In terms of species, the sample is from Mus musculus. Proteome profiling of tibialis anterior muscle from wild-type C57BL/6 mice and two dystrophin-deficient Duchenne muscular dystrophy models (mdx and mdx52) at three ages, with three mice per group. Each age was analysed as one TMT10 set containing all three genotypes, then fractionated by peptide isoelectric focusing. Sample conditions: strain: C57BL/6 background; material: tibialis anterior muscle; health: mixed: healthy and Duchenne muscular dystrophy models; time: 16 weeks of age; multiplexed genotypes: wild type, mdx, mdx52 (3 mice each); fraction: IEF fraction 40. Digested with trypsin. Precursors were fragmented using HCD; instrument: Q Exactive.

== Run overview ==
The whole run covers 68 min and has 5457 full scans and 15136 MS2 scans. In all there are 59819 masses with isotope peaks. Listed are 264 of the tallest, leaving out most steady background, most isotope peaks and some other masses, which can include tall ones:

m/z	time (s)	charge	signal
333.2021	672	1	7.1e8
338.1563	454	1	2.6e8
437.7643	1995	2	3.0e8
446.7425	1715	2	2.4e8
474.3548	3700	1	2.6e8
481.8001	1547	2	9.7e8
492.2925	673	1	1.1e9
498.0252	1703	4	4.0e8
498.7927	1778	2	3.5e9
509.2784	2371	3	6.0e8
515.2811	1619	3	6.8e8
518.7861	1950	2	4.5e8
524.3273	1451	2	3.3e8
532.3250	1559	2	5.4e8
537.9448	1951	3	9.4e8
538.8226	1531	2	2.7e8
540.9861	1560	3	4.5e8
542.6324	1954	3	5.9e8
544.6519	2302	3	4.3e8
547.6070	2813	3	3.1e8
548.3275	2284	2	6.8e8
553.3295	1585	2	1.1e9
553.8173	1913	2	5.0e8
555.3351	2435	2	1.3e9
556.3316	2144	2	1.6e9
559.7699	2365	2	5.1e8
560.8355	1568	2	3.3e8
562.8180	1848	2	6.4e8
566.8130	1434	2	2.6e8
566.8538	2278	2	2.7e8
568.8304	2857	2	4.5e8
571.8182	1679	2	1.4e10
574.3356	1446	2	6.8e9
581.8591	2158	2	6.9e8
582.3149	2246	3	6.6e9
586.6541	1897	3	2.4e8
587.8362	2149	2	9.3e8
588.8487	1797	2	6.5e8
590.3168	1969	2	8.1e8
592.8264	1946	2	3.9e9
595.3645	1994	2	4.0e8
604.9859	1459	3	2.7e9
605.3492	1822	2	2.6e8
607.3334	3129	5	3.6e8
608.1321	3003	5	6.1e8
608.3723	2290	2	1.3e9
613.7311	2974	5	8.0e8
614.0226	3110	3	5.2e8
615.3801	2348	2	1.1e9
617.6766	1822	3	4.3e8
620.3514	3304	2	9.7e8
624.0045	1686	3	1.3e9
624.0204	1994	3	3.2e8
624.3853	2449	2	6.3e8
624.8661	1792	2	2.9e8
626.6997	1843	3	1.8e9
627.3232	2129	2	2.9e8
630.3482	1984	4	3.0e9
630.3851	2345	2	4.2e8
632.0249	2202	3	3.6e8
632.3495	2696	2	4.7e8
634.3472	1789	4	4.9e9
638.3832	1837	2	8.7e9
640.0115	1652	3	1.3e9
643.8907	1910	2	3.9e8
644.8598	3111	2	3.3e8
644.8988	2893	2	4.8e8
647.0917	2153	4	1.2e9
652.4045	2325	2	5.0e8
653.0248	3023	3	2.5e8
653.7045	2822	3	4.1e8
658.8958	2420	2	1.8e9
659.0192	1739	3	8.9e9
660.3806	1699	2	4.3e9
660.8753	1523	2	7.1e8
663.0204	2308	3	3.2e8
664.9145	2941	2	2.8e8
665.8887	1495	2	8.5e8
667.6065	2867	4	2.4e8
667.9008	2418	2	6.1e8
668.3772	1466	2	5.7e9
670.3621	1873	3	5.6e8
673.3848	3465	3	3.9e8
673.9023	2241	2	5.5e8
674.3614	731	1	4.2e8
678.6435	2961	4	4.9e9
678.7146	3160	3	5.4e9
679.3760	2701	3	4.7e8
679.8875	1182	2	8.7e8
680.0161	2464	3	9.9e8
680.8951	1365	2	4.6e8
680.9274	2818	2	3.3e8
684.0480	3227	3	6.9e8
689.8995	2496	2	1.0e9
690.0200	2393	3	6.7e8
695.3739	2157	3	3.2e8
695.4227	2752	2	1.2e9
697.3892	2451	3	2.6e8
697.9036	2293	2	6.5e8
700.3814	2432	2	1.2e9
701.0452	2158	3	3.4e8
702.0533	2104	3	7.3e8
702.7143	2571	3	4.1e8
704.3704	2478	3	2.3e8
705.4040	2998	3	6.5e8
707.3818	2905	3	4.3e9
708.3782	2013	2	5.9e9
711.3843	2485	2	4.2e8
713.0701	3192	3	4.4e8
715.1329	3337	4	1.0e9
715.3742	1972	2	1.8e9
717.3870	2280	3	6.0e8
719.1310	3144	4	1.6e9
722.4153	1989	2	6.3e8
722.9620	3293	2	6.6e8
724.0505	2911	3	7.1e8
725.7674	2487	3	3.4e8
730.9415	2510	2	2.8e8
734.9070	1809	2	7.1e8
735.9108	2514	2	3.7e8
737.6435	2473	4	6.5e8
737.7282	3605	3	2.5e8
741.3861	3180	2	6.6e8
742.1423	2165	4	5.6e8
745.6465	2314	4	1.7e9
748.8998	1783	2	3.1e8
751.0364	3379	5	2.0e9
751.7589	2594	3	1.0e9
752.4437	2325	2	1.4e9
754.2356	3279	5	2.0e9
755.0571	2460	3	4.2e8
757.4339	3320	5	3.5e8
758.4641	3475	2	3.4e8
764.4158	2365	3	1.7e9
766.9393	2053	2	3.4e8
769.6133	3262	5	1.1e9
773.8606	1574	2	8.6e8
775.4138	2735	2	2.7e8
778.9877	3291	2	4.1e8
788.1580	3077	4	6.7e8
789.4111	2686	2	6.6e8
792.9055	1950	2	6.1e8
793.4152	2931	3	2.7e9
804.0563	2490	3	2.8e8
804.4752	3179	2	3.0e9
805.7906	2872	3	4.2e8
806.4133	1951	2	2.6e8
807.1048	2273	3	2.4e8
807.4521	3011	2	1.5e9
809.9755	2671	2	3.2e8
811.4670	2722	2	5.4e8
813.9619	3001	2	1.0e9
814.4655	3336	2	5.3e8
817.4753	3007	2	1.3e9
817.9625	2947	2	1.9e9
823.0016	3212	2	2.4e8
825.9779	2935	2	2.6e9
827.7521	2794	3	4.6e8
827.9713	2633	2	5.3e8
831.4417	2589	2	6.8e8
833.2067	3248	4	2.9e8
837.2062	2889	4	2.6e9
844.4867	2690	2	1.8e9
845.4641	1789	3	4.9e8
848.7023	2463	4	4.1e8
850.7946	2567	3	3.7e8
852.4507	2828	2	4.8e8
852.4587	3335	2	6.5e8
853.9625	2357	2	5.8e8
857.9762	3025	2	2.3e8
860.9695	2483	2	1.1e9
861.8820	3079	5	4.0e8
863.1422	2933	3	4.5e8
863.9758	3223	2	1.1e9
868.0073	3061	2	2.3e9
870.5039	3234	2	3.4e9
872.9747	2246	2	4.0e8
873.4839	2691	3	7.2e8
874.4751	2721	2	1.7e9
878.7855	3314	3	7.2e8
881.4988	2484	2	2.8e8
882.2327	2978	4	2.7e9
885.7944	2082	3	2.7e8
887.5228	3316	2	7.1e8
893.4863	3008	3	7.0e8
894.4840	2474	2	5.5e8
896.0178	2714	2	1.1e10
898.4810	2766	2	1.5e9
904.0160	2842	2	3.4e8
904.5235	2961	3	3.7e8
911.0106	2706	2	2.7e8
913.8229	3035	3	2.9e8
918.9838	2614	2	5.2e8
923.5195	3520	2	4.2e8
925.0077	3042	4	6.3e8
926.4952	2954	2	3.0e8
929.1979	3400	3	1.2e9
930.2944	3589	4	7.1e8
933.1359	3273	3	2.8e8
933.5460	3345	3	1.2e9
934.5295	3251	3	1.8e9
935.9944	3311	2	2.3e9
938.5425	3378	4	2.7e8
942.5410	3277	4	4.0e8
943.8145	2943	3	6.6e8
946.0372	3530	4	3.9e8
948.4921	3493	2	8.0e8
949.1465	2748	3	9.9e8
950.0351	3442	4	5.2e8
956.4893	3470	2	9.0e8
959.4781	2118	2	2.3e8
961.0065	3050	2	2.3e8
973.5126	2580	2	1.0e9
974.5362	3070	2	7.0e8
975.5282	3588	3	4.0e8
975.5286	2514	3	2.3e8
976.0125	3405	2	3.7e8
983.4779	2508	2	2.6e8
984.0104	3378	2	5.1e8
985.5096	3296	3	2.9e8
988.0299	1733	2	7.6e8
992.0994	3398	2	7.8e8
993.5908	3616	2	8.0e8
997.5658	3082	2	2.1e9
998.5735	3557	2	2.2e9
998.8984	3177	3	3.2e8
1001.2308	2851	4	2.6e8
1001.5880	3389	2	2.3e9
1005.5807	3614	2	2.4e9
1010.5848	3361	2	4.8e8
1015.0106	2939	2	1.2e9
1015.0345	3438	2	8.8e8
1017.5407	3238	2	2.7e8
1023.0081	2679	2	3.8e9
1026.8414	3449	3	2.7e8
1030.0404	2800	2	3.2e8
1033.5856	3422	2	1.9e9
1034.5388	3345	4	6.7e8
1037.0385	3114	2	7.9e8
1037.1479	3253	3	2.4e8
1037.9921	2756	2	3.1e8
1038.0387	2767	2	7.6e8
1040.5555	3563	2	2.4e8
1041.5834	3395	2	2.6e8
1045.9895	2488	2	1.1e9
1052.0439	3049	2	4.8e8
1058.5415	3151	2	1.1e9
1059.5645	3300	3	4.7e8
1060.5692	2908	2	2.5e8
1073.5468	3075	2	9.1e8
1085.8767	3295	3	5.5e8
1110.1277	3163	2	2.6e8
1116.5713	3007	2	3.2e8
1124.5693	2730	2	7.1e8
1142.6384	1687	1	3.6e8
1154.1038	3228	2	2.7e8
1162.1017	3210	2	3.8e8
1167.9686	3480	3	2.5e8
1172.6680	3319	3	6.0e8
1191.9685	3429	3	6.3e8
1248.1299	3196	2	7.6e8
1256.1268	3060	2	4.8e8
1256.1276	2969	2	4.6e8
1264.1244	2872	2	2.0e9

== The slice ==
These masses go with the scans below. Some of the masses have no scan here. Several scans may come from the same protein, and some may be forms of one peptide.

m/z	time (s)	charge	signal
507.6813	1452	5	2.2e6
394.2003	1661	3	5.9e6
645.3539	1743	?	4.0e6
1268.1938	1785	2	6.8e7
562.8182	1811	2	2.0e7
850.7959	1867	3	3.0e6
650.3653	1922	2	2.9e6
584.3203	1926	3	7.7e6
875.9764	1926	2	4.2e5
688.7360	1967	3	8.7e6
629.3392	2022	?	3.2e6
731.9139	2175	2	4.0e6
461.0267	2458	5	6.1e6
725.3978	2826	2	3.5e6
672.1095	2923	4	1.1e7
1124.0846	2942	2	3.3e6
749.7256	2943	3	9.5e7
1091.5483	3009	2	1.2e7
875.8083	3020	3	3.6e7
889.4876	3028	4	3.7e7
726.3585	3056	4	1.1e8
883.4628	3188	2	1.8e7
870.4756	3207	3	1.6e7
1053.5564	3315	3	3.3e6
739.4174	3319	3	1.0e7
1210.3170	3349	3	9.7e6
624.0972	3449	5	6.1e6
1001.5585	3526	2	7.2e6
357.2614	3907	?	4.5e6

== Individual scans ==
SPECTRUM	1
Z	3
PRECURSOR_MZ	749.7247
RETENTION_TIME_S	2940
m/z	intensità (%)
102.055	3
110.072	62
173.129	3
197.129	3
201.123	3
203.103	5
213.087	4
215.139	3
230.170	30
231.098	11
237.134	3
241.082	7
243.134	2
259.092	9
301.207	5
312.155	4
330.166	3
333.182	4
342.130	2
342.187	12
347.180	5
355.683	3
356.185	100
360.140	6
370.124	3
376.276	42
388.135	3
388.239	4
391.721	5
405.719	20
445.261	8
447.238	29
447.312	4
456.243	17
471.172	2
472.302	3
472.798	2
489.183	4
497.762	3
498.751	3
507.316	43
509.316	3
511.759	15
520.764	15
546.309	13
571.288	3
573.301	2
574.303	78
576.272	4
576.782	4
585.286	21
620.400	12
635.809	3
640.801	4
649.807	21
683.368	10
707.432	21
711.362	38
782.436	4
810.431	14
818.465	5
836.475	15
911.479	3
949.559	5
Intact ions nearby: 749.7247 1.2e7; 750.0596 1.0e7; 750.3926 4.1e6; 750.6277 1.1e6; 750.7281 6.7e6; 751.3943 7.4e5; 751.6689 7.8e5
Assignment: [+229.1629]-ASGEHVTEEEIESLMK[+229.1629]
Match confidence: 0.99
Close rivals: none
Source protein: Troponin C, skeletal muscle (Tnnc2, P20801)
Marked peaks:
376.28	y1
507.32	y2
620.40	y3
707.43	y4
836.48	y5
949.56	y6
301.21	b1
388.24	b2
445.26	b3
574.30	b4
711.36	b5
356.19	b5++
810.43	b6
405.72	b6++
911.48	b7
456.24	b7++
520.76	b8++
585.29	b9++
649.81	b10++
818.47	y5-H2O
347.18	b5-H2O++
447.24	b7-H2O++
511.76	b8-H2O++
640.80	b10-H2O++
546.31	a4
683.37	a5
782.44	a6
173.13	internal-VT-CO
201.12	internal-VT
203.10	internal-TE-CO
213.09	internal-TE-H2O
215.14	internal-EI-CO
231.10	internal-TE
237.13	internal-HV
241.08	internal-EE-H2O
243.13	internal-EI
259.09	internal-EE
312.16	internal-VTE-H2O
330.17	internal-VTE
342.13	internal-TEE-H2O
360.14	internal-TEE
370.12	internal-EEE-H2O
388.14	internal-EEE
489.18	internal-TEEE
102.06	Imm-E
110.07	Imm-H
230.17	tag ion

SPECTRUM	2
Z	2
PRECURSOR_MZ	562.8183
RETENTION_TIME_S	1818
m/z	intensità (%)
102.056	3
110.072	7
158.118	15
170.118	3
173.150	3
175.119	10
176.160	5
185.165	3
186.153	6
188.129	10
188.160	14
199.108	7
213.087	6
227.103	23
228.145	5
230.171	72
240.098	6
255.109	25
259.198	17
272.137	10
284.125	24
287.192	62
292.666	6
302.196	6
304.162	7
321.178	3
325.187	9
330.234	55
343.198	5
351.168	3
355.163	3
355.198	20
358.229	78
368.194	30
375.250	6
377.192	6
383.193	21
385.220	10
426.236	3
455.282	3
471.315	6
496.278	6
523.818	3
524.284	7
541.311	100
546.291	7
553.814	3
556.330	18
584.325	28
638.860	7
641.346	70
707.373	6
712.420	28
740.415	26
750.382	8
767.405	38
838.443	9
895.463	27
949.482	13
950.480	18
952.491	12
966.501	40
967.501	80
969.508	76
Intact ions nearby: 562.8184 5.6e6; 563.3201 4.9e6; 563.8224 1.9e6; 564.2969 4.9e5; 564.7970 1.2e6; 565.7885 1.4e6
Assignment: [+229.1629]-GAPEGVID[-18.0106]R
Match confidence: 0.90
Close rivals: none
Source protein: Sarcoplasmic/endoplasmic reticulum calcium ATPase 1 (Atp2a1, Q8R429) (or a close relative)
Marked peaks:
175.12	y1
272.14	y2
385.22	y3
541.31	y5
767.41	y7
838.44	y8
287.19	b1
358.23	b2
455.28	b3
584.33	b4
641.35	b5
740.42	b6
255.11	y2-NH3
368.19	y3-NH3
524.28	y5-NH3
750.38	y7-NH3
259.20	a1
330.23	a2
556.33	a4
712.42	a6
553.81	parent-H2O++
199.11	internal-PE-CO
227.10	internal-PE
284.13	internal-PEG
355.16	internal-APEG
383.19	internal-PEGV
496.28	internal-PEGVI
102.06	Imm-E
230.17	tag ion

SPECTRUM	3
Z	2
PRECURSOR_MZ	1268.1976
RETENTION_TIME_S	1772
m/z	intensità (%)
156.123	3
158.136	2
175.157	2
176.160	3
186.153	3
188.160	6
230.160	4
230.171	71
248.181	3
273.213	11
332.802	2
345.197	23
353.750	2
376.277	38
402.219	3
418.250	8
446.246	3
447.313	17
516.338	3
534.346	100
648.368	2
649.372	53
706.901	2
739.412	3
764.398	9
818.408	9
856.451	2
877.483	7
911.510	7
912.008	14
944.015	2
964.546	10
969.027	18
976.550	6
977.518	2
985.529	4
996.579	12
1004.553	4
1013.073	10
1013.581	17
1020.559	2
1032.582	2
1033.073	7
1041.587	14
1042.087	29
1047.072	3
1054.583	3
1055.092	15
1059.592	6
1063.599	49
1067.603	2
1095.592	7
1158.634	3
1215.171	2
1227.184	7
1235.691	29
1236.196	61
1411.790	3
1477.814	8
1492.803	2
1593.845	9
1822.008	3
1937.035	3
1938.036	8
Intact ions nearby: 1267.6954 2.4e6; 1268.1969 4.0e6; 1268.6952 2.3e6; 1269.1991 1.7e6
Assignment: [+229.1629]-DTPPK[+229.1629]REEM[+15.9949]VLDDSAK[+229.1629] picked at isotope +1
Match confidence: 0.98
Close rivals: none
Source protein: Sarcoplasmic/endoplasmic reticulum calcium ATPase 1 (Atp2a1, Q8R429)
Marked peaks:
376.28	y1
447.31	y2
534.35	y3
649.37	y4
764.40	y5
877.48	y6
976.55	y7
1095.59	y15++
345.20	b1
446.25	b2
1411.79	b8
516.34	y3-H2O
1059.59	y8-CH4SO
1063.60	y15-CH4SO++
1822.01	b12-CH4SO
1937.04	b13-CH4SO
418.25	a2
1235.69	parent-CH4SO++
230.17	tag ion
1236.20	parent-CH4SO++ 13C
1938.04	b13-CH4SO 13C

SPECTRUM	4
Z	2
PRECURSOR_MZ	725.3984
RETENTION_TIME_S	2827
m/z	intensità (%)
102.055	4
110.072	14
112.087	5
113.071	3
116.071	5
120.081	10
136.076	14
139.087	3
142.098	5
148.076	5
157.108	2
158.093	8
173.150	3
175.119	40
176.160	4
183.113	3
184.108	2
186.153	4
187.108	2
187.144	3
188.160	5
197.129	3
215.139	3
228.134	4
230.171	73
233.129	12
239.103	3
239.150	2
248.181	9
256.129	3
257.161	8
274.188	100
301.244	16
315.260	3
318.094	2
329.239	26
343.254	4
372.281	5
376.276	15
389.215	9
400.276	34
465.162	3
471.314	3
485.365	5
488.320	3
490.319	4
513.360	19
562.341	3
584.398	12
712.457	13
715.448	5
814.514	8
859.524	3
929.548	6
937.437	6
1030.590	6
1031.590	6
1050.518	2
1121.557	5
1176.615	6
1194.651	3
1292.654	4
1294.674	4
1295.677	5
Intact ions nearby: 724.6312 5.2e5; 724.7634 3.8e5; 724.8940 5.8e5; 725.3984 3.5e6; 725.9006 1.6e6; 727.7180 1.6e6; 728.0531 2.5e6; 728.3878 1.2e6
Assignment: [+229.1629]-VAIAQFSDDVR
Match confidence: 0.99
Close rivals: none
Source protein: Collagen alpha-3(VI) chain (Col6a3, E9PWQ3)
Marked peaks:
175.12	y1
274.19	y2
389.22	y3
937.44	y8
1050.52	y9
1121.56	y10
329.24	b1
400.28	b2
513.36	b3
584.40	b4
712.46	b5
859.52	b6
1176.62	b9
157.11	y1-H2O
158.09	y1-NH3
257.16	y2-NH3
301.24	a1
372.28	a2
485.37	a3
318.09	internal-SDD
465.16	internal-FSDD
112.09	Imm-R-NH3
120.08	Imm-F
230.17	tag ion

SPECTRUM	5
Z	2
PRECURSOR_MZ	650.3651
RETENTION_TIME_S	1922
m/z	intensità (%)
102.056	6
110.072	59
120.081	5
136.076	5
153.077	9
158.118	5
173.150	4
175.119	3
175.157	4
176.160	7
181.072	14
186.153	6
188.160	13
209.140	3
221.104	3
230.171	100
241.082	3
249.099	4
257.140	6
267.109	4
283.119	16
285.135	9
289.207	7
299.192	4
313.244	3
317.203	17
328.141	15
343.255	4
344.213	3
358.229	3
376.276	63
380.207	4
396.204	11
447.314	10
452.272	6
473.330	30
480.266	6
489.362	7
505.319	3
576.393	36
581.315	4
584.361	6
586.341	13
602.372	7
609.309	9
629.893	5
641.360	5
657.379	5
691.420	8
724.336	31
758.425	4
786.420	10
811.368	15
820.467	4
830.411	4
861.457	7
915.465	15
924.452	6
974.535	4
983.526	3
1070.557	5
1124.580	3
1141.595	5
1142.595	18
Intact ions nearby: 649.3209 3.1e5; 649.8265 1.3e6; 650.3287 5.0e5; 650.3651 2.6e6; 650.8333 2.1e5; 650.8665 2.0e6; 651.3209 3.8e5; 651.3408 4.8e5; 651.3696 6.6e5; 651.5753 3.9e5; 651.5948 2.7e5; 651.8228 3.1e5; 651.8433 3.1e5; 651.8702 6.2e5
Assignment: [+229.1629]-SYEDSIK[+229.1629]
Match confidence: 0.99
Close rivals: none
Source protein: Replication protein A 70 kDa DNA-binding subunit (Rpa1, Q8VEE4)
Marked peaks:
376.28	y1
489.36	y2
576.39	y3
691.42	y4
820.47	y5
983.53	y6
317.20	b1
480.27	b2
609.31	b3
724.34	b4
811.37	b5
924.45	b6
289.21	a1
452.27	a2
581.32	a3
641.36	parent-H2O++
102.06	Imm-E
136.08	Imm-Y
230.17	tag ion

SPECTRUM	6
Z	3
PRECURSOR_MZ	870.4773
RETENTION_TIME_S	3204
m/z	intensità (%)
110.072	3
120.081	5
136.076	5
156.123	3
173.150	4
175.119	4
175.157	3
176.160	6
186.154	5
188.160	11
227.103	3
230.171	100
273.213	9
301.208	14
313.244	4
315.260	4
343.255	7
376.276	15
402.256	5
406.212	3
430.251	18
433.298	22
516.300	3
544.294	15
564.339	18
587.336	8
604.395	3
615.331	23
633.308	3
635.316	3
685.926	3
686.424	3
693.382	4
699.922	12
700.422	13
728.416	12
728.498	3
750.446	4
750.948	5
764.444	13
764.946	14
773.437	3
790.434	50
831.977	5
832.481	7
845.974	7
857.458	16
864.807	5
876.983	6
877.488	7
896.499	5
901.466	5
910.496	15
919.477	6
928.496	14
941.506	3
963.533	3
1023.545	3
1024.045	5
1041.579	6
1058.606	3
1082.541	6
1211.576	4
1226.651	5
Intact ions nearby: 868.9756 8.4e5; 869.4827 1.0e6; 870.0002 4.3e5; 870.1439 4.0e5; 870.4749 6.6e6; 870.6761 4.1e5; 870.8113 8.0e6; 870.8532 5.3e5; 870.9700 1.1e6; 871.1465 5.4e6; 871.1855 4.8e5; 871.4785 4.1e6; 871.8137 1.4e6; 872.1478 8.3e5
Assignment: [+229.1629]-AENAIEALK[+229.1629]EYEPEMGK[+229.1629]
Match confidence: 0.99
Close rivals: none
Source protein: Sarcoplasmic/endoplasmic reticulum calcium ATPase 1 (Atp2a1, Q8R429) (or a close relative)
Marked peaks:
376.28	y1
433.30	y2
564.34	y3
693.38	y4
790.43	y5
919.48	y6
1082.54	y7
1211.58	y8
876.98	y11++
941.51	y12++
301.21	b1
430.25	b2
544.29	b3
615.33	b4
728.42	b5
857.46	b6
928.50	b7
1041.58	b8
699.92	b9++
764.44	b10++
845.97	b11++
910.50	b12++
1023.55	b14++
901.47	y6-H2O
273.21	a1
402.26	a2
516.30	a3
587.34	a4
700.42	a5
864.81	parent-NH3+++
227.10	internal-EP
136.08	Imm-Y
230.17	tag ion
764.95	b10++ 13C
877.49	y11++ 13C
1024.05	b14++ 13C

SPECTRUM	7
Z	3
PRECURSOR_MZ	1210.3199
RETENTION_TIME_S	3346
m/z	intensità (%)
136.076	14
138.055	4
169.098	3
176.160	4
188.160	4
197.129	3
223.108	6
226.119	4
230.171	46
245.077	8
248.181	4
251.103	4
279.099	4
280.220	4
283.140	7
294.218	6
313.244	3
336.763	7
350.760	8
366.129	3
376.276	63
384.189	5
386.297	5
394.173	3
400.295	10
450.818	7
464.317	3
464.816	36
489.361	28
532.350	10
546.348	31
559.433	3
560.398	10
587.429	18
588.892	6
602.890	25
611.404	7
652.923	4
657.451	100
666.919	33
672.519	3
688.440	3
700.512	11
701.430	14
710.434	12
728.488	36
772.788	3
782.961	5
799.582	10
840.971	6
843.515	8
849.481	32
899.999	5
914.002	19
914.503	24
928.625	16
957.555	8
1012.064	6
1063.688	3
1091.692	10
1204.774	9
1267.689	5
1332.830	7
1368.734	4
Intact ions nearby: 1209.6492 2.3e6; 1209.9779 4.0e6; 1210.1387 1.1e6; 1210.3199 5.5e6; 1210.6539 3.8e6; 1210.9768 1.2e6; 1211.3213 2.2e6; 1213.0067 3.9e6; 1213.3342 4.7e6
Assignment: [+229.1629]-K[+229.1629]IVEYLQSYDEITAMTGDGVNDAPALK[+229.1629]
Match confidence: 0.99
Close rivals: none
Source protein: Sarcoplasmic/endoplasmic reticulum calcium ATPase 1 (Atp2a1, Q8R429)
Marked peaks:
376.28	y1
489.36	y2
560.40	y3
657.45	y4
728.49	y5
843.52	y6
957.56	y7
587.43	b1
294.22	b1++
700.51	b2
350.76	b2++
799.58	b3
400.30	b3++
928.63	b4
464.82	b4++
1091.69	b5
546.35	b5++
1204.77	b6
602.89	b6++
1332.83	b7
666.92	b7++
710.43	b8++
849.48	b10++
914.00	b11++
1267.69	y11-H2O
1368.73	y12-H2O
701.43	b8-H2O++
782.96	b9-H2O++
840.97	b10-NH3++
1012.06	b13-H2O++
559.43	a1
672.52	a2
1063.69	a5
169.10	internal-AP
223.11	internal-SY-CO
245.08	internal-DE
251.10	internal-SY
279.10	internal-YD
366.13	internal-SYD
136.08	Imm-Y
230.17	tag ion
914.50	b11++ 13C

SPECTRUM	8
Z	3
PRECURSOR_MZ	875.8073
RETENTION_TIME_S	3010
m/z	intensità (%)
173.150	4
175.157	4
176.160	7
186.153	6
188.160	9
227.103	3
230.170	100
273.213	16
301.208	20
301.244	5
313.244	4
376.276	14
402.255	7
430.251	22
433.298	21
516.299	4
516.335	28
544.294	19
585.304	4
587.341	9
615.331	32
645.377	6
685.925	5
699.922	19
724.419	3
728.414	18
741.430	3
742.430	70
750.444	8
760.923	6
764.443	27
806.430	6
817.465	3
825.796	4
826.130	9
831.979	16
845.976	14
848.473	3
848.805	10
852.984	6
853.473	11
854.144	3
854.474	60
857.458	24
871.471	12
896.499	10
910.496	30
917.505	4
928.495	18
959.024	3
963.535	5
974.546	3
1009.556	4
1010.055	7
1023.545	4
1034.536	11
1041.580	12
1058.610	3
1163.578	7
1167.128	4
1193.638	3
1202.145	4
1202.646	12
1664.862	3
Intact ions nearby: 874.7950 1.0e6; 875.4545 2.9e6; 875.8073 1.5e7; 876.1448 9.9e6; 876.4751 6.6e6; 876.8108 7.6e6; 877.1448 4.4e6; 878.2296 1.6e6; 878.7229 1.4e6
Relative to scan 6, this peptide measures about 15.99 Da heavier. The peaks in common include that scan's b8, b9++, b10++, b11++, b12++, b14++, y1 and y2. Moved by the same mass: scan 6's y5 to 806.43.
Assignment: [+229.1629]-AENAIEALK[+229.1629]EYEPEM[+15.9949]GK[+229.1629]
Match confidence: 0.99
Close rivals: none
Source protein: Sarcoplasmic/endoplasmic reticulum calcium ATPase 1 (Atp2a1, Q8R429) (or a close relative)
Marked peaks:
376.28	y1
433.30	y2
806.43	y5
301.21	b1
430.25	b2
544.29	b3
615.33	b4
728.41	b5
857.46	b6
928.50	b7
1041.58	b8
699.92	b9++
764.44	b10++
845.98	b11++
910.50	b12++
959.02	b13++
1023.55	b14++
516.34	y3-CH4SO
645.38	y4-CH4SO
742.43	y5-CH4SO
871.47	y6-CH4SO
1034.54	y7-CH4SO
1163.58	y8-CH4SO
273.21	a1
402.26	a2
516.30	a3
854.47	parent-CH4SO+++
230.17	tag ion

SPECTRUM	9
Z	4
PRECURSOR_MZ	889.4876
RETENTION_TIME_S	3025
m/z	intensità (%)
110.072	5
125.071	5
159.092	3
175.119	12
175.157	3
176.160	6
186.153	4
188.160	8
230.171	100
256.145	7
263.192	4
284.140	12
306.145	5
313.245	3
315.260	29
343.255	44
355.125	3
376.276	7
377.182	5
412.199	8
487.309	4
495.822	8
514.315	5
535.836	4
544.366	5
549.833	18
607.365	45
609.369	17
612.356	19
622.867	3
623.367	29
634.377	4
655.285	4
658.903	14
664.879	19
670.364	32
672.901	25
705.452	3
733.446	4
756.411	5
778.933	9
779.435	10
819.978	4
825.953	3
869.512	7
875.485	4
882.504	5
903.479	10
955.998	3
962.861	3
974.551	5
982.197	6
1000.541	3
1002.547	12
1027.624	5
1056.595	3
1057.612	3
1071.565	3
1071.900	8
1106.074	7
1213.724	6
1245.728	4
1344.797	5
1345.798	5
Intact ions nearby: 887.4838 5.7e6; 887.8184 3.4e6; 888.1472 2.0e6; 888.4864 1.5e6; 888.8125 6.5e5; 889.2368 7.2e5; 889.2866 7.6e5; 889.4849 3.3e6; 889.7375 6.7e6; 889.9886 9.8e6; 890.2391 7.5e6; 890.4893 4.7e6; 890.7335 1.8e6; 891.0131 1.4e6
Assignment: [+229.1629]-LPGDK[+229.1629]EFVPWQQDLDDSVK[+229.1629]PAQQAR
Match confidence: 0.99
Close rivals: none
Source protein: 5'-AMP-activated protein kinase subunit beta-2 (Prkab2, Q6PAM0)
Marked peaks:
175.12	y1
670.36	y6
1027.62	y7
514.32	y7++
1213.72	y9
607.37	y9++
664.88	y10++
778.93	y12++
1106.07	y17++
1071.57	y24+++
343.26	b1
612.36	b4
549.83	b6++
1245.73	b7
623.37	b7++
1344.80	b8
672.90	b8++
956.00	y15-NH3++
315.26	a1
256.15	internal-PW-CO
284.14	internal-PW
412.20	internal-PWQ
487.31	internal-K[+229.1629]E
544.37	internal-SVK[+229.1629]
634.38	internal-K[+229.1629]EF
655.29	internal-PWQQD
733.45	internal-K[+229.1629]EFV
756.41	internal-PGDK[+229.1629]E
903.48	internal-PGDK[+229.1629]EF
159.09	Imm-W
230.17	tag ion
779.44	y12++ 13C
1071.90	y24+++ 13C
1345.80	b8 13C

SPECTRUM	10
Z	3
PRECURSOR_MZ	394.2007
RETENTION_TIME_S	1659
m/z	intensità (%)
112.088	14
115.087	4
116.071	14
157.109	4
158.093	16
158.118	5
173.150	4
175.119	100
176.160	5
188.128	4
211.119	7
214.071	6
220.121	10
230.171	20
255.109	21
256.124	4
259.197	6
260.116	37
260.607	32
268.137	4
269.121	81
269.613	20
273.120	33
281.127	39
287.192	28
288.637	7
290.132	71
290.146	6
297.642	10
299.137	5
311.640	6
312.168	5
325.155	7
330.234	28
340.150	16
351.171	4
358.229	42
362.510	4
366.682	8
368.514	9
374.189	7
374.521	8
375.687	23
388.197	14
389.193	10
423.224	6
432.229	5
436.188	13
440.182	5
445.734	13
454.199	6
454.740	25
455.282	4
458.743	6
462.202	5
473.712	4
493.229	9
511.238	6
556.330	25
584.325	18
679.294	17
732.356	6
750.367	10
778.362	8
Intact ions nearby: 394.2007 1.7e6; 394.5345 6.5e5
Assignment: no peptide assigned

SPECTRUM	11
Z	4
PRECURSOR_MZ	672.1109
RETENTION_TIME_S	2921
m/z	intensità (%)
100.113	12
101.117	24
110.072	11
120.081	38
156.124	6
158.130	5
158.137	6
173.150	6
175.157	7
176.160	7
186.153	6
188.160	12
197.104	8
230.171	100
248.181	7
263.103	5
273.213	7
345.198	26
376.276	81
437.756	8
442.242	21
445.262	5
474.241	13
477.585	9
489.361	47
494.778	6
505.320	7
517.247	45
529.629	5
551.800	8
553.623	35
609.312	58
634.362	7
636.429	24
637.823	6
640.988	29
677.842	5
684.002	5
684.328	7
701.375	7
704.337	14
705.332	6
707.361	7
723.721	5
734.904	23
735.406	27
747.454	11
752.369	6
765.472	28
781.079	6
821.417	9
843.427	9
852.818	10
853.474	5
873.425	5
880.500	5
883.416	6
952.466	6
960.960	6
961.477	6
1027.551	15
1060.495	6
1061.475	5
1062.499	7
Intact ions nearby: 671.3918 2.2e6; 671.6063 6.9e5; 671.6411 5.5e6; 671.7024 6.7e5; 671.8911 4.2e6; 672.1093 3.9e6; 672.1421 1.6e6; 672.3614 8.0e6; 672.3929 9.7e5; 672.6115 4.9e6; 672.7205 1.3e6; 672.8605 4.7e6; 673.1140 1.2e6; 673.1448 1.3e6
Assignment: [+229.1629]-DGDK[+229.1629]NNDGRIDFDEFLK[+229.1629]
Match confidence: 0.99
Close rivals: none
Source protein: Troponin C, skeletal muscle (Tnnc2, P20801)
Marked peaks:
376.28	y1
489.36	y2
636.43	y3
765.47	y4
880.50	y5
734.90	y10++
781.08	y16+++
345.20	b1
517.25	b3
437.76	b4++
494.78	b5++
551.80	b6++
609.31	b7++
637.82	b8++
477.59	b9+++
553.62	b11+++
640.99	b13+++
684.00	b14+++
747.45	y4-H2O
707.36	b9-NH3++
821.42	b11-NH3++
952.47	b13-NH3++
263.10	internal-DF
442.24	internal-DGRI
701.38	internal-DK[+229.1629]NN
120.08	Imm-F
230.17	tag ion
735.41	y10++ 13C

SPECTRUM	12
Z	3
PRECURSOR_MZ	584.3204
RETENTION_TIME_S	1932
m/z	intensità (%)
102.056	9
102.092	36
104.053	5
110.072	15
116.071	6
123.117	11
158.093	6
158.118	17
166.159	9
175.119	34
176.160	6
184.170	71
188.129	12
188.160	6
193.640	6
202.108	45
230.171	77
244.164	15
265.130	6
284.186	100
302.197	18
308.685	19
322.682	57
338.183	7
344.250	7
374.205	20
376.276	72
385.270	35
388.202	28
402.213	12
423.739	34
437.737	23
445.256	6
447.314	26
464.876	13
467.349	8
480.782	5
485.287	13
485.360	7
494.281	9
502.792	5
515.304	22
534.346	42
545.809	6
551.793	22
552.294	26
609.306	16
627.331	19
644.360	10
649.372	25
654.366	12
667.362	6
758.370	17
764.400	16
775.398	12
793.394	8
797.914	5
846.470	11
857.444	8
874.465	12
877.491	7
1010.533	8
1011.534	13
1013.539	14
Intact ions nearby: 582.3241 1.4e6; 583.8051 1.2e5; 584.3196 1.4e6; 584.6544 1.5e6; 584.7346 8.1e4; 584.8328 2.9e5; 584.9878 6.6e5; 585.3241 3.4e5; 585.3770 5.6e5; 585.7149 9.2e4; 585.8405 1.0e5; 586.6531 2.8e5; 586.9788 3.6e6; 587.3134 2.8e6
Assignment: [+229.1629]-REEMVLDDSAK[+229.1629]
Match confidence: 0.99
Close rivals: none
Source protein: Sarcoplasmic/endoplasmic reticulum calcium ATPase 1 (Atp2a1, Q8R429)
Marked peaks:
376.28	y1
447.31	y2
534.35	y3
649.37	y4
764.40	y5
877.49	y6
193.64	b1++
644.36	b3
322.68	b3++
775.40	b4
388.20	b4++
874.47	b5
437.74	b5++
494.28	b6++
551.79	b7++
609.31	b8++
627.33	b3-NH3
758.37	b4-NH3
857.44	b5-NH3
846.47	a5
102.06	Imm-E
104.05	Imm-M
230.17	tag ion
552.29	b7++ 13C

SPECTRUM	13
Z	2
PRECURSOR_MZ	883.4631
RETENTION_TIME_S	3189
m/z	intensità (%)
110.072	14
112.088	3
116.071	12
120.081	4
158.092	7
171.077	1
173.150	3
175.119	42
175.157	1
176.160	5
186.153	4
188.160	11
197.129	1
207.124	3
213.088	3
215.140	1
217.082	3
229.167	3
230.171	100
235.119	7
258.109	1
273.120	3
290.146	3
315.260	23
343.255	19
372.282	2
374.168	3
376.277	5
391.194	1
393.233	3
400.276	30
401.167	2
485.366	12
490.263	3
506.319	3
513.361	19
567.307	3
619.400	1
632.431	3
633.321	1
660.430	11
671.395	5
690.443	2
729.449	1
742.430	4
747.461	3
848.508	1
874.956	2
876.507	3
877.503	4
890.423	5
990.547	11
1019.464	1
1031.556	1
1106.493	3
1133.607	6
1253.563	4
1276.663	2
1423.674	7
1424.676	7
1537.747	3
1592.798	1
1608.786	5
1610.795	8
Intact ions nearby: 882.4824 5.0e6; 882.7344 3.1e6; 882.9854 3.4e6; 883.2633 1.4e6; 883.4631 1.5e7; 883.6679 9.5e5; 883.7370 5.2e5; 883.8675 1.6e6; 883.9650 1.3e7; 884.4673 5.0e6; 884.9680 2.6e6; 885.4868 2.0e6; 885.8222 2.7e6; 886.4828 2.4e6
Assignment: [+229.1629]-IGIFSENE[+14.0157]E[+14.0157]VTDR
Match confidence: 0.90
Close rivals: none
Source protein: Sarcoplasmic/endoplasmic reticulum calcium ATPase 1 (Atp2a1, Q8R429)
Marked peaks:
175.12	y1
290.15	y2
391.19	y3
490.26	y4
633.32	y5
890.42	y7
1019.46	y8
1106.49	y9
1253.56	y10
1423.67	y12
343.26	b1
400.28	b2
513.36	b3
660.43	b4
747.46	b5
876.51	b6
990.55	b7
1133.61	b8
1276.66	b9
158.09	y1-NH3
273.12	y2-NH3
374.17	y3-NH3
729.45	b5-H2O
315.26	a1
372.28	a2
485.37	a3
632.43	a4
848.51	a6
874.96	parent-NH3++
217.08	internal-SE
258.11	internal-NE[+14.0157]
401.17	internal-NE[+14.0157]E[+14.0157]
112.09	Imm-R-NH3
120.08	Imm-F
230.17	tag ion
877.50	b6 13C
1424.68	y12 13C

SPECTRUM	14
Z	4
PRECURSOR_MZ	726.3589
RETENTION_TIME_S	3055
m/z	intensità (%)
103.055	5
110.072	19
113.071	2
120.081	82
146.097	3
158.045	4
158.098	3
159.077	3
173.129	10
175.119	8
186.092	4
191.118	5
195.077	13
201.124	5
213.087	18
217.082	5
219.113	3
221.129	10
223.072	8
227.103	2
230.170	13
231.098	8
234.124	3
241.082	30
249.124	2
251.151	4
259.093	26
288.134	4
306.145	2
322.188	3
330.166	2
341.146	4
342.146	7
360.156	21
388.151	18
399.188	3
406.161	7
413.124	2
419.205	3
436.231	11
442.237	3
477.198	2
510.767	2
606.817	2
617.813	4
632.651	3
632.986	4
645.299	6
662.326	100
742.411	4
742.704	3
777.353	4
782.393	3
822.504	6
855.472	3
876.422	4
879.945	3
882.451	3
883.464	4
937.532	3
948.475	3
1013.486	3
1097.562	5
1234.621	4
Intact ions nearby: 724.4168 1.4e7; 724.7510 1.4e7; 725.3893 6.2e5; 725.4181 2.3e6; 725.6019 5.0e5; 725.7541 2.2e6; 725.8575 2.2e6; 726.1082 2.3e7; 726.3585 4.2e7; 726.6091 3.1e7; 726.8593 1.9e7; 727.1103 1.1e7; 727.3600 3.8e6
Assignment: [+229.1629]-GTFASLSELHC[+57.0215]DK[+100.0160]LHVDPENFR picked at isotope +1
Match confidence: 0.40
Close rivals: none
Source protein: Hemoglobin subunit beta-1 (Hbb-b1, P02088) (or a close relative), if the peptide is right
Marked peaks:
175.12	y1
322.19	y2
436.23	y3
662.33	y5
777.35	y6
876.42	y7
1013.49	y8
419.21	y3-NH3
645.30	y5-NH3
159.08	internal-AS
173.13	internal-SL-CO
191.12	internal-FA-CO
201.12	internal-SL
213.09	internal-DP
217.08	internal-SE
219.11	internal-FA
221.13	internal-TF-CO
227.10	internal-PE
249.12	internal-TF
251.15	internal-LH
288.13	internal-FAS-H2O
306.15	internal-FAS
330.17	internal-LSE
341.15	internal-PEN
413.12	internal-HC[+57.0215]D
110.07	Imm-H
120.08	Imm-F
230.17	tag ion

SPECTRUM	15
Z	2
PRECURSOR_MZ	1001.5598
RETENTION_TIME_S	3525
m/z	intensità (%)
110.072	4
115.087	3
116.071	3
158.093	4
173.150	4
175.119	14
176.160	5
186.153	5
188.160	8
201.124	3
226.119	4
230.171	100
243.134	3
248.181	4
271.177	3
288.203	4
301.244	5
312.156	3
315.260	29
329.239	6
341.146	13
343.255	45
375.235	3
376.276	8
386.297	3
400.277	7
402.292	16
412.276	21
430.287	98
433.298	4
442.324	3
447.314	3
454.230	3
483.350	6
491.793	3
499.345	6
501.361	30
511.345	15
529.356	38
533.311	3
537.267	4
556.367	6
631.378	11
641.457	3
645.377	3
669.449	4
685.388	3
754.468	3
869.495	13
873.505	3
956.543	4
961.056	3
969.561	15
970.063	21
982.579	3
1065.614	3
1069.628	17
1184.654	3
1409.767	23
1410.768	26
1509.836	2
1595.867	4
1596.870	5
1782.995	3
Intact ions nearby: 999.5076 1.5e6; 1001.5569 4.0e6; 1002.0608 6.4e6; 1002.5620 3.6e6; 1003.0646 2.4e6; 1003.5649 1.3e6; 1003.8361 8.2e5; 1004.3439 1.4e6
Assignment: [+229.1629]-LSVPQDLM[+15.9949]IEE[+14.0157]LSLR
Match confidence: 0.85
Close rivals: none
Source protein: Myozenin-3 (Myoz3, Q8R4E4)
Marked peaks:
175.12	y1
288.20	y2
375.24	y3
631.38	y5
873.51	y7
343.26	b1
430.29	b2
529.36	b3
754.47	b5
869.50	b6
982.58	b7
158.09	y1-NH3
271.18	y2-NH3
956.54	y8-CH4SO
1069.63	y9-CH4SO
1184.65	y10-CH4SO
1409.77	y12-CH4SO
1595.87	y14-CH4SO
412.28	b2-H2O
511.35	b3-H2O
1065.61	b8-CH4SO
315.26	a1
402.29	a2
501.36	a3
969.56	parent-CH4SO++
201.12	internal-LS
226.12	internal-PQ
243.13	internal-IE
341.15	internal-PQD
454.23	internal-PQDL
230.17	tag ion
970.06	parent-CH4SO++ 13C
1410.77	y12-CH4SO 13C
1596.87	y14-CH4SO 13C

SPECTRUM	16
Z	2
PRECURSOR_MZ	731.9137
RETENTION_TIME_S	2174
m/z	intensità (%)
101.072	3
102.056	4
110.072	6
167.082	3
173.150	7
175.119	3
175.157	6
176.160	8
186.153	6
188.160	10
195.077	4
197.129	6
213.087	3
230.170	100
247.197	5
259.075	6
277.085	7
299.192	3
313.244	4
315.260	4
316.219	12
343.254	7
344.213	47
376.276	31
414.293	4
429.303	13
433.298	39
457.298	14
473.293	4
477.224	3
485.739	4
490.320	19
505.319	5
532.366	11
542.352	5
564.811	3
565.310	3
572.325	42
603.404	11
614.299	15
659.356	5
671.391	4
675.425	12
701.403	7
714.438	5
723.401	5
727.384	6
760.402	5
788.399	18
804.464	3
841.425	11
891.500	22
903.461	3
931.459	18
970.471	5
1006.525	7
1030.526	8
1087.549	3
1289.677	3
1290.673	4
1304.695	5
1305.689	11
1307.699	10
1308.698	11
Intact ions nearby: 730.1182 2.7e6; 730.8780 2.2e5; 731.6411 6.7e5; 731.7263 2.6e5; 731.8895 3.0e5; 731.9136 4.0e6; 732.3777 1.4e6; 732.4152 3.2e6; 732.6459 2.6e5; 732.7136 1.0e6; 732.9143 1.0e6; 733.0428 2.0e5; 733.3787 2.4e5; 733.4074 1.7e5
Assignment: [+229.1629]-NIDSEE[+14.0157]VGK[+229.1629]
Match confidence: 0.90
Close rivals: none
Source protein: Collagen alpha-3(VI) chain (Col6a3, E9PWQ3)
Marked peaks:
376.28	y1
433.30	y2
532.37	y3
675.43	y4
804.46	y5
891.50	y6
1006.53	y7
344.21	b1
457.30	b2
572.33	b3
659.36	b4
788.40	b5
931.46	b6
1030.53	b7
1087.55	b8
316.22	a1
429.30	a2
760.40	a5
903.46	a6
723.40	parent-NH3++
102.06	Imm-E
230.17	tag ion

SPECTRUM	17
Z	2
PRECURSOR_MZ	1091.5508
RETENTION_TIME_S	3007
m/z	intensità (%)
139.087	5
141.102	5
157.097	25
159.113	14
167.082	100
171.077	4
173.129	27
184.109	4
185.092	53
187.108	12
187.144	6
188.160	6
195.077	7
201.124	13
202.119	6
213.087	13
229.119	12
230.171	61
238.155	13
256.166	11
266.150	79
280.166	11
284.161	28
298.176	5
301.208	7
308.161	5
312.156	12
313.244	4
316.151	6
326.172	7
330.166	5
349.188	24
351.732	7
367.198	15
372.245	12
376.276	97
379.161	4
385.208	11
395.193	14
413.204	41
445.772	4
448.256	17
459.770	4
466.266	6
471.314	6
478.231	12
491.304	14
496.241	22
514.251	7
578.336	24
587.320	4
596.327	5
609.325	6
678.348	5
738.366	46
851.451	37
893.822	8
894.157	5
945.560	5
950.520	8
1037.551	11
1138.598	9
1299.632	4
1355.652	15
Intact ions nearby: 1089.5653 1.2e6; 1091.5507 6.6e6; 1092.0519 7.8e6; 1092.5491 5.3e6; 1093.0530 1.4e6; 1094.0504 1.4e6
Assignment: SLPSVETLGC[+57.0215]TSVIC[+57.0215]SDK[+229.1629]
Match confidence: 0.99
Close rivals: none
Source protein: Sarcoplasmic/endoplasmic reticulum calcium ATPase 1 (Atp2a1, Q8R429) (or a close relative)
Marked peaks:
376.28	y1
491.30	y2
578.34	y3
738.37	y4
851.45	y5
950.52	y6
1037.55	y7
1138.60	y8
1355.65	y10
201.12	b2
298.18	b3
385.21	b4
280.17	b3-H2O
367.20	b4-H2O
466.27	b5-H2O
173.13	a2
266.15	internal-PSV-H2O
284.16	internal-PSV
312.16	internal-VET-H2O
316.15	internal-SVE
330.17	internal-VET
413.20	internal-PSVE
514.25	internal-PSVET
230.17	tag ion

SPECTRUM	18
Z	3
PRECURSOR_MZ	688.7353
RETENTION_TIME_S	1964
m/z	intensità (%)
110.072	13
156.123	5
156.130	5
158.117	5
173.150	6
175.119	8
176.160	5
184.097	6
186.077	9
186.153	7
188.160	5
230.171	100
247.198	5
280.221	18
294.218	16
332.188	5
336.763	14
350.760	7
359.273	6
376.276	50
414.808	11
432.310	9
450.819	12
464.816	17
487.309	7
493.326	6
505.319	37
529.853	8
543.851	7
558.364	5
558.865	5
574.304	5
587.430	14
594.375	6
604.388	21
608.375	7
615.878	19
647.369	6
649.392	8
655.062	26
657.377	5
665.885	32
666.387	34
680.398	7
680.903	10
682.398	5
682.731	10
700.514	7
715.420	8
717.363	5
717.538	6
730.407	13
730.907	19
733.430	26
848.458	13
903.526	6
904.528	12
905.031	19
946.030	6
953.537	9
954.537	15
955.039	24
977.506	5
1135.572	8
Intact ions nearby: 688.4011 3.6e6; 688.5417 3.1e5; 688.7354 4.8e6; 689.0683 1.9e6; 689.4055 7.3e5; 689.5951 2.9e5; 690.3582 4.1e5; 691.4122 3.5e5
Assignment: no confident match

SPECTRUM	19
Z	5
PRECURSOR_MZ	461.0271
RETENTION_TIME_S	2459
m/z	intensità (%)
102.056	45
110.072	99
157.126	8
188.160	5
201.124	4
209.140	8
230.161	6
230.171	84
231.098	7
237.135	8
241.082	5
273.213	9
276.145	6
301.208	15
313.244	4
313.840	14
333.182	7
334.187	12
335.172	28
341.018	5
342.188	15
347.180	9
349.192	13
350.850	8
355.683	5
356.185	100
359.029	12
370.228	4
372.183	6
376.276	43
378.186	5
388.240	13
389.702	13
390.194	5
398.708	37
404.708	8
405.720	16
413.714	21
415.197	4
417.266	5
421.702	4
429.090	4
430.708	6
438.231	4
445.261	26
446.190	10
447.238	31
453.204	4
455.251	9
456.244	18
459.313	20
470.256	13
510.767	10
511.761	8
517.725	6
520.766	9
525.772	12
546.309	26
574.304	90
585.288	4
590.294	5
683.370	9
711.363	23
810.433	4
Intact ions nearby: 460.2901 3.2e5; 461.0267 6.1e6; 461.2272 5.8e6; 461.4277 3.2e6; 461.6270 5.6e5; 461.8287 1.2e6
Relative to scan 1, this peptide measures about 53.95 Da heavier. Shared peaks include that scan's b5, b5++, b6, b6++, b7++, b8++, b9++ and y1.
Assignment: [+229.1629]-ASGEHVTEEEIESLM[+15.9949]K[+229.1629], carrying a calcium ion in place of two protons (+37.947 Da) at an undetermined site
Match confidence: 0.90
Close rivals: none
Source protein: Troponin C, skeletal muscle (Tnnc2, P20801)
Marked peaks:
376.28	y1
301.21	b1
388.24	b2
445.26	b3
574.30	b4
711.36	b5
356.19	b5++
810.43	b6
405.72	b6++
456.24	b7++
520.77	b8++
585.29	b9++
459.31	y2-CH4SO
370.23	b2-H2O
347.18	b5-H2O++
447.24	b7-H2O++
511.76	b8-H2O++
273.21	a1
417.27	a3
546.31	a4
683.37	a5
201.12	internal-VT
209.14	internal-HV-CO
231.10	internal-TE
237.14	internal-HV
102.06	Imm-E
110.07	Imm-H
230.17	tag ion

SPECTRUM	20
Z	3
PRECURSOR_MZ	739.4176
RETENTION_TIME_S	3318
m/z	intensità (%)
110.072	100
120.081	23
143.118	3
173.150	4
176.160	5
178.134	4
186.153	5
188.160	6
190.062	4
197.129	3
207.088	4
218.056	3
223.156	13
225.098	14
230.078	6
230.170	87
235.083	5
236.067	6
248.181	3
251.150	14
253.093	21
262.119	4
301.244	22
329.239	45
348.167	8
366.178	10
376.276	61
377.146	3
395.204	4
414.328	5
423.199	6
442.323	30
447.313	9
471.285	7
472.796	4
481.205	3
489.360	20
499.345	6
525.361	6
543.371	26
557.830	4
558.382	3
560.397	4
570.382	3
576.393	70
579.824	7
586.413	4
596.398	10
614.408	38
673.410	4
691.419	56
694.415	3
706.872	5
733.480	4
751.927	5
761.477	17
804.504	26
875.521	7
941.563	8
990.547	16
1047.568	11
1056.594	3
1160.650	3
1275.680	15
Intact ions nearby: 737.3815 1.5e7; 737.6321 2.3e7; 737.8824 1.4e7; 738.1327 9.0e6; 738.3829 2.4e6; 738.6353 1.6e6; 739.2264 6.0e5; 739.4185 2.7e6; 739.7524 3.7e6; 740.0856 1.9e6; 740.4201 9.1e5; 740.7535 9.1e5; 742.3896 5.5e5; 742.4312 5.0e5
Assignment: [+229.1629]-VITAFNDGLN[+0.9840]HLDSLK[+229.1629]
Match confidence: 0.99
Close rivals: none
Source protein: Hemoglobin subunit beta-1 (Hbb-b1, P02088) (or a close relative)
Marked peaks:
376.28	y1
489.36	y2
576.39	y3
691.42	y4
804.50	y5
941.56	y6
471.29	y6++
1056.59	y7
329.24	b1
442.32	b2
543.37	b3
614.41	b4
761.48	b5
875.52	b6
990.55	b7
1047.57	b8
1160.65	b9
1275.68	b10
706.87	b11++
558.38	y3-H2O
673.41	y4-H2O
525.36	b3-H2O
596.40	b4-H2O
301.24	a1
414.33	a2
586.41	a4
733.48	a5
223.16	internal-HL-CO
225.10	internal-N[+0.9840]H-CO
230.08	internal-ND
251.15	internal-HL
253.09	internal-N[+0.9840]H
262.12	internal-FN
366.18	internal-LN[+0.9840]H
377.15	internal-FND
423.20	internal-GLN[+0.9840]H
481.21	internal-N[+0.9840]HLD
110.07	Imm-H
120.08	Imm-F
230.17	tag ion

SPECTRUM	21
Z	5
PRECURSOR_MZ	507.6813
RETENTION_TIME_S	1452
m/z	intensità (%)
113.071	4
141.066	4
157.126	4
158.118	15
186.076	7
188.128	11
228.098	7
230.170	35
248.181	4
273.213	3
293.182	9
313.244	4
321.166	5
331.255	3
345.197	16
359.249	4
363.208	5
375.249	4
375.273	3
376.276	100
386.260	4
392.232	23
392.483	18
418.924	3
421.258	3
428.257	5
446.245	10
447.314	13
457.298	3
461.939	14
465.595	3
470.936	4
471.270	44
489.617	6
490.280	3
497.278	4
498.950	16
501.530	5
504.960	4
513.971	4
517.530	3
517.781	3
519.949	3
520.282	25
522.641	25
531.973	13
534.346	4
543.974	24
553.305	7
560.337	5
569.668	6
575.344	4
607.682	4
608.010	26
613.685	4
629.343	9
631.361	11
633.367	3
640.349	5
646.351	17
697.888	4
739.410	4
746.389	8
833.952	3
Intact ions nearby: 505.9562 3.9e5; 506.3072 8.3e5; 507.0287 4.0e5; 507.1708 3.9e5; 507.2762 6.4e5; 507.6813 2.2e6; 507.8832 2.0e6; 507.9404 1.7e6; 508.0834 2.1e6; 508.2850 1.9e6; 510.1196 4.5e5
Relative to scan 12, the neutral mass is about 783.43 Da heavier. Recurring here: that scan's y1, y2 and y3.
Assignment: [+229.1629]-DTPPK[+229.1629]REEM[+15.9949]VLDDSAK[+229.1629]
Match confidence: 0.99
Close rivals: none
Source protein: Sarcoplasmic/endoplasmic reticulum calcium ATPase 1 (Atp2a1, Q8R429)
Marked peaks:
376.28	y1
447.31	y2
534.35	y3
345.20	b1
446.25	b2
640.35	b4
428.26	b7+++
471.27	b8+++
520.28	b9+++
553.31	b10+++
629.34	b12+++
359.25	y1-NH3
631.36	y4-H2O
746.39	y5-H2O
633.37	b7-NH3++
697.89	b8-NH3++
230.17	tag ion

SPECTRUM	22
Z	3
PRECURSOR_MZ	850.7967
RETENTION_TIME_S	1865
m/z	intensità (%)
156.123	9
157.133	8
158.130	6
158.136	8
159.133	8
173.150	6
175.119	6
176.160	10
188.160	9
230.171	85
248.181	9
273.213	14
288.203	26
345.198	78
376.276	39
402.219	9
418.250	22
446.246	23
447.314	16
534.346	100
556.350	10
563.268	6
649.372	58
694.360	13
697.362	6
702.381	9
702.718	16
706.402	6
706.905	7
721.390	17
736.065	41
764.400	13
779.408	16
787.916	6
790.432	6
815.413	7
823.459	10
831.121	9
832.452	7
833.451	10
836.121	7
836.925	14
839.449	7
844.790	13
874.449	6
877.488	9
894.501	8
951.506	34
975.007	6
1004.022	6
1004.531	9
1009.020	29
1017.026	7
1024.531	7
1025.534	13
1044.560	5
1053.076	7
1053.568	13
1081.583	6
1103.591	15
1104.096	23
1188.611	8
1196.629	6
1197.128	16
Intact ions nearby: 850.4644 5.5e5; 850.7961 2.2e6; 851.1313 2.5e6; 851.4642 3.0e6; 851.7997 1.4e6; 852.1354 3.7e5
Compared with scan 21, this peptide measures about 16.00 Da heavier. Shared peaks include scan 21's b1, b2, y1, y2 and y3.
Assignment: [+229.1629]-DTPPK[+229.1629]REEM[+31.9898]VLDDSAK[+229.1629]
Match confidence: 0.90
Close rivals: none
Source protein: Sarcoplasmic/endoplasmic reticulum calcium ATPase 1 (Atp2a1, Q8R429)
Marked peaks:
376.28	y1
447.31	y2
534.35	y3
649.37	y4
764.40	y5
877.49	y6
1053.08	y14++
702.38	y14+++
1103.59	y15++
736.07	y15+++
345.20	b1
446.25	b2
706.40	b8++
787.92	b9++
951.51	b12++
1009.02	b13++
1044.56	y14-NH3++
779.41	b9-NH3++
418.25	a2
844.79	parent-H2O+++
230.17	tag ion
702.72	y14+++ 13C
706.91	b8++ 13C
1104.10	y15++ 13C

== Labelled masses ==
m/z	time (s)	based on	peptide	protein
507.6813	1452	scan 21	[+229.1629]-DTPPK[+229.1629]REEM[+15.9949]VLDDSAK[+229.1629]	Atp2a1
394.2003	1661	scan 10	unlabelled	-
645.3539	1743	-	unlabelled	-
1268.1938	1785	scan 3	[+229.1629]-DTPPK[+229.1629]REEM[+15.9949]VLDDSAK[+229.1629] picked at isotope +1	Atp2a1
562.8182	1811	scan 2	[+229.1629]-GAPEGVID[-18.0106]R	Atp2a1 (or a close relative)
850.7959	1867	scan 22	[+229.1629]-DTPPK[+229.1629]REEM[+31.9898]VLDDSAK[+229.1629]	Atp2a1
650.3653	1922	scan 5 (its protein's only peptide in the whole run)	[+229.1629]-SYEDSIK[+229.1629]	Rpa1 (rests on one peptide)
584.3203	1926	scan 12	[+229.1629]-REEMVLDDSAK[+229.1629]	Atp2a1
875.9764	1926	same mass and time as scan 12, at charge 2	[+229.1629]-REEMVLDDSAK[+229.1629]	Atp2a1
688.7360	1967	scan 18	unlabelled	-
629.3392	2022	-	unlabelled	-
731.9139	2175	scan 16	[+229.1629]-NIDSEE[+14.0157]VGK[+229.1629]	Col6a3
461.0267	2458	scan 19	[+229.1629]-ASGEHVTEEEIESLM[+15.9949]K[+229.1629] + a calcium ion in place of two protons (+37.947 Da) (site open)	Tnnc2
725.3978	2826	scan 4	[+229.1629]-VAIAQFSDDVR	Col6a3
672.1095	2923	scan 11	[+229.1629]-DGDK[+229.1629]NNDGRIDFDEFLK[+229.1629]	Tnnc2
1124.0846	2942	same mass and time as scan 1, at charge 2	[+229.1629]-ASGEHVTEEEIESLMK[+229.1629]	Tnnc2
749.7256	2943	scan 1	[+229.1629]-ASGEHVTEEEIESLMK[+229.1629]	Tnnc2
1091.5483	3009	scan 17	SLPSVETLGC[+57.0215]TSVIC[+57.0215]SDK[+229.1629]	Atp2a1 (or a close relative)
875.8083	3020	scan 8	[+229.1629]-AENAIEALK[+229.1629]EYEPEM[+15.9949]GK[+229.1629]	Atp2a1 (or a close relative)
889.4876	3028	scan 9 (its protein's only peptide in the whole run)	[+229.1629]-LPGDK[+229.1629]EFVPWQQDLDDSVK[+229.1629]PAQQAR	Prkab2 (rests on one peptide)
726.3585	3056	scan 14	[+229.1629]-GTFASLSELHC[+57.0215]DK[+100.0160]LHVDPENFR picked at isotope +1 (only a guess)	Hbb-b1 (or a close relative), if the peptide is right
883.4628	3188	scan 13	[+229.1629]-IGIFSENE[+14.0157]E[+14.0157]VTDR	Atp2a1
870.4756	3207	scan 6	[+229.1629]-AENAIEALK[+229.1629]EYEPEMGK[+229.1629]	Atp2a1 (or a close relative)
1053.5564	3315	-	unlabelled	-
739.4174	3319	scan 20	[+229.1629]-VITAFNDGLN[+0.9840]HLDSLK[+229.1629]	Hbb-b1 (or a close relative)
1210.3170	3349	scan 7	[+229.1629]-K[+229.1629]IVEYLQSYDEITAMTGDGVNDAPALK[+229.1629]	Atp2a1
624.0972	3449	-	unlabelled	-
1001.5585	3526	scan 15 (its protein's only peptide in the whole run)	[+229.1629]-LSVPQDLM[+15.9949]IEE[+14.0157]LSLR	Myoz3 (rests on one peptide)
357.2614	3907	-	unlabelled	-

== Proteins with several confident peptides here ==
- Scans 1, 11 and 19: 2 peptides of Troponin C, skeletal muscle (Tnnc2, P20801). These scans cover residues 122-154 of its 160 residues.
- Scans 2, 3, 6, 7, 8, 12, 13, 17, 21 and 22: 7 peptides of Sarcoplasmic/endoplasmic reticulum calcium ATPase 1 (Atp2a1, Q8R429). These scans cover residues 112-128, 335-352, 516-524, 568-583, 639-651 and 686-712 of its 994 residues. 3 of the peptides could also come from a close relative.
- Scans 4 and 16: 2 peptides of Collagen alpha-3(VI) chain (Col6a3, E9PWQ3). These scans cover residues 874-884 and 1777-1785 of its 3284 residues.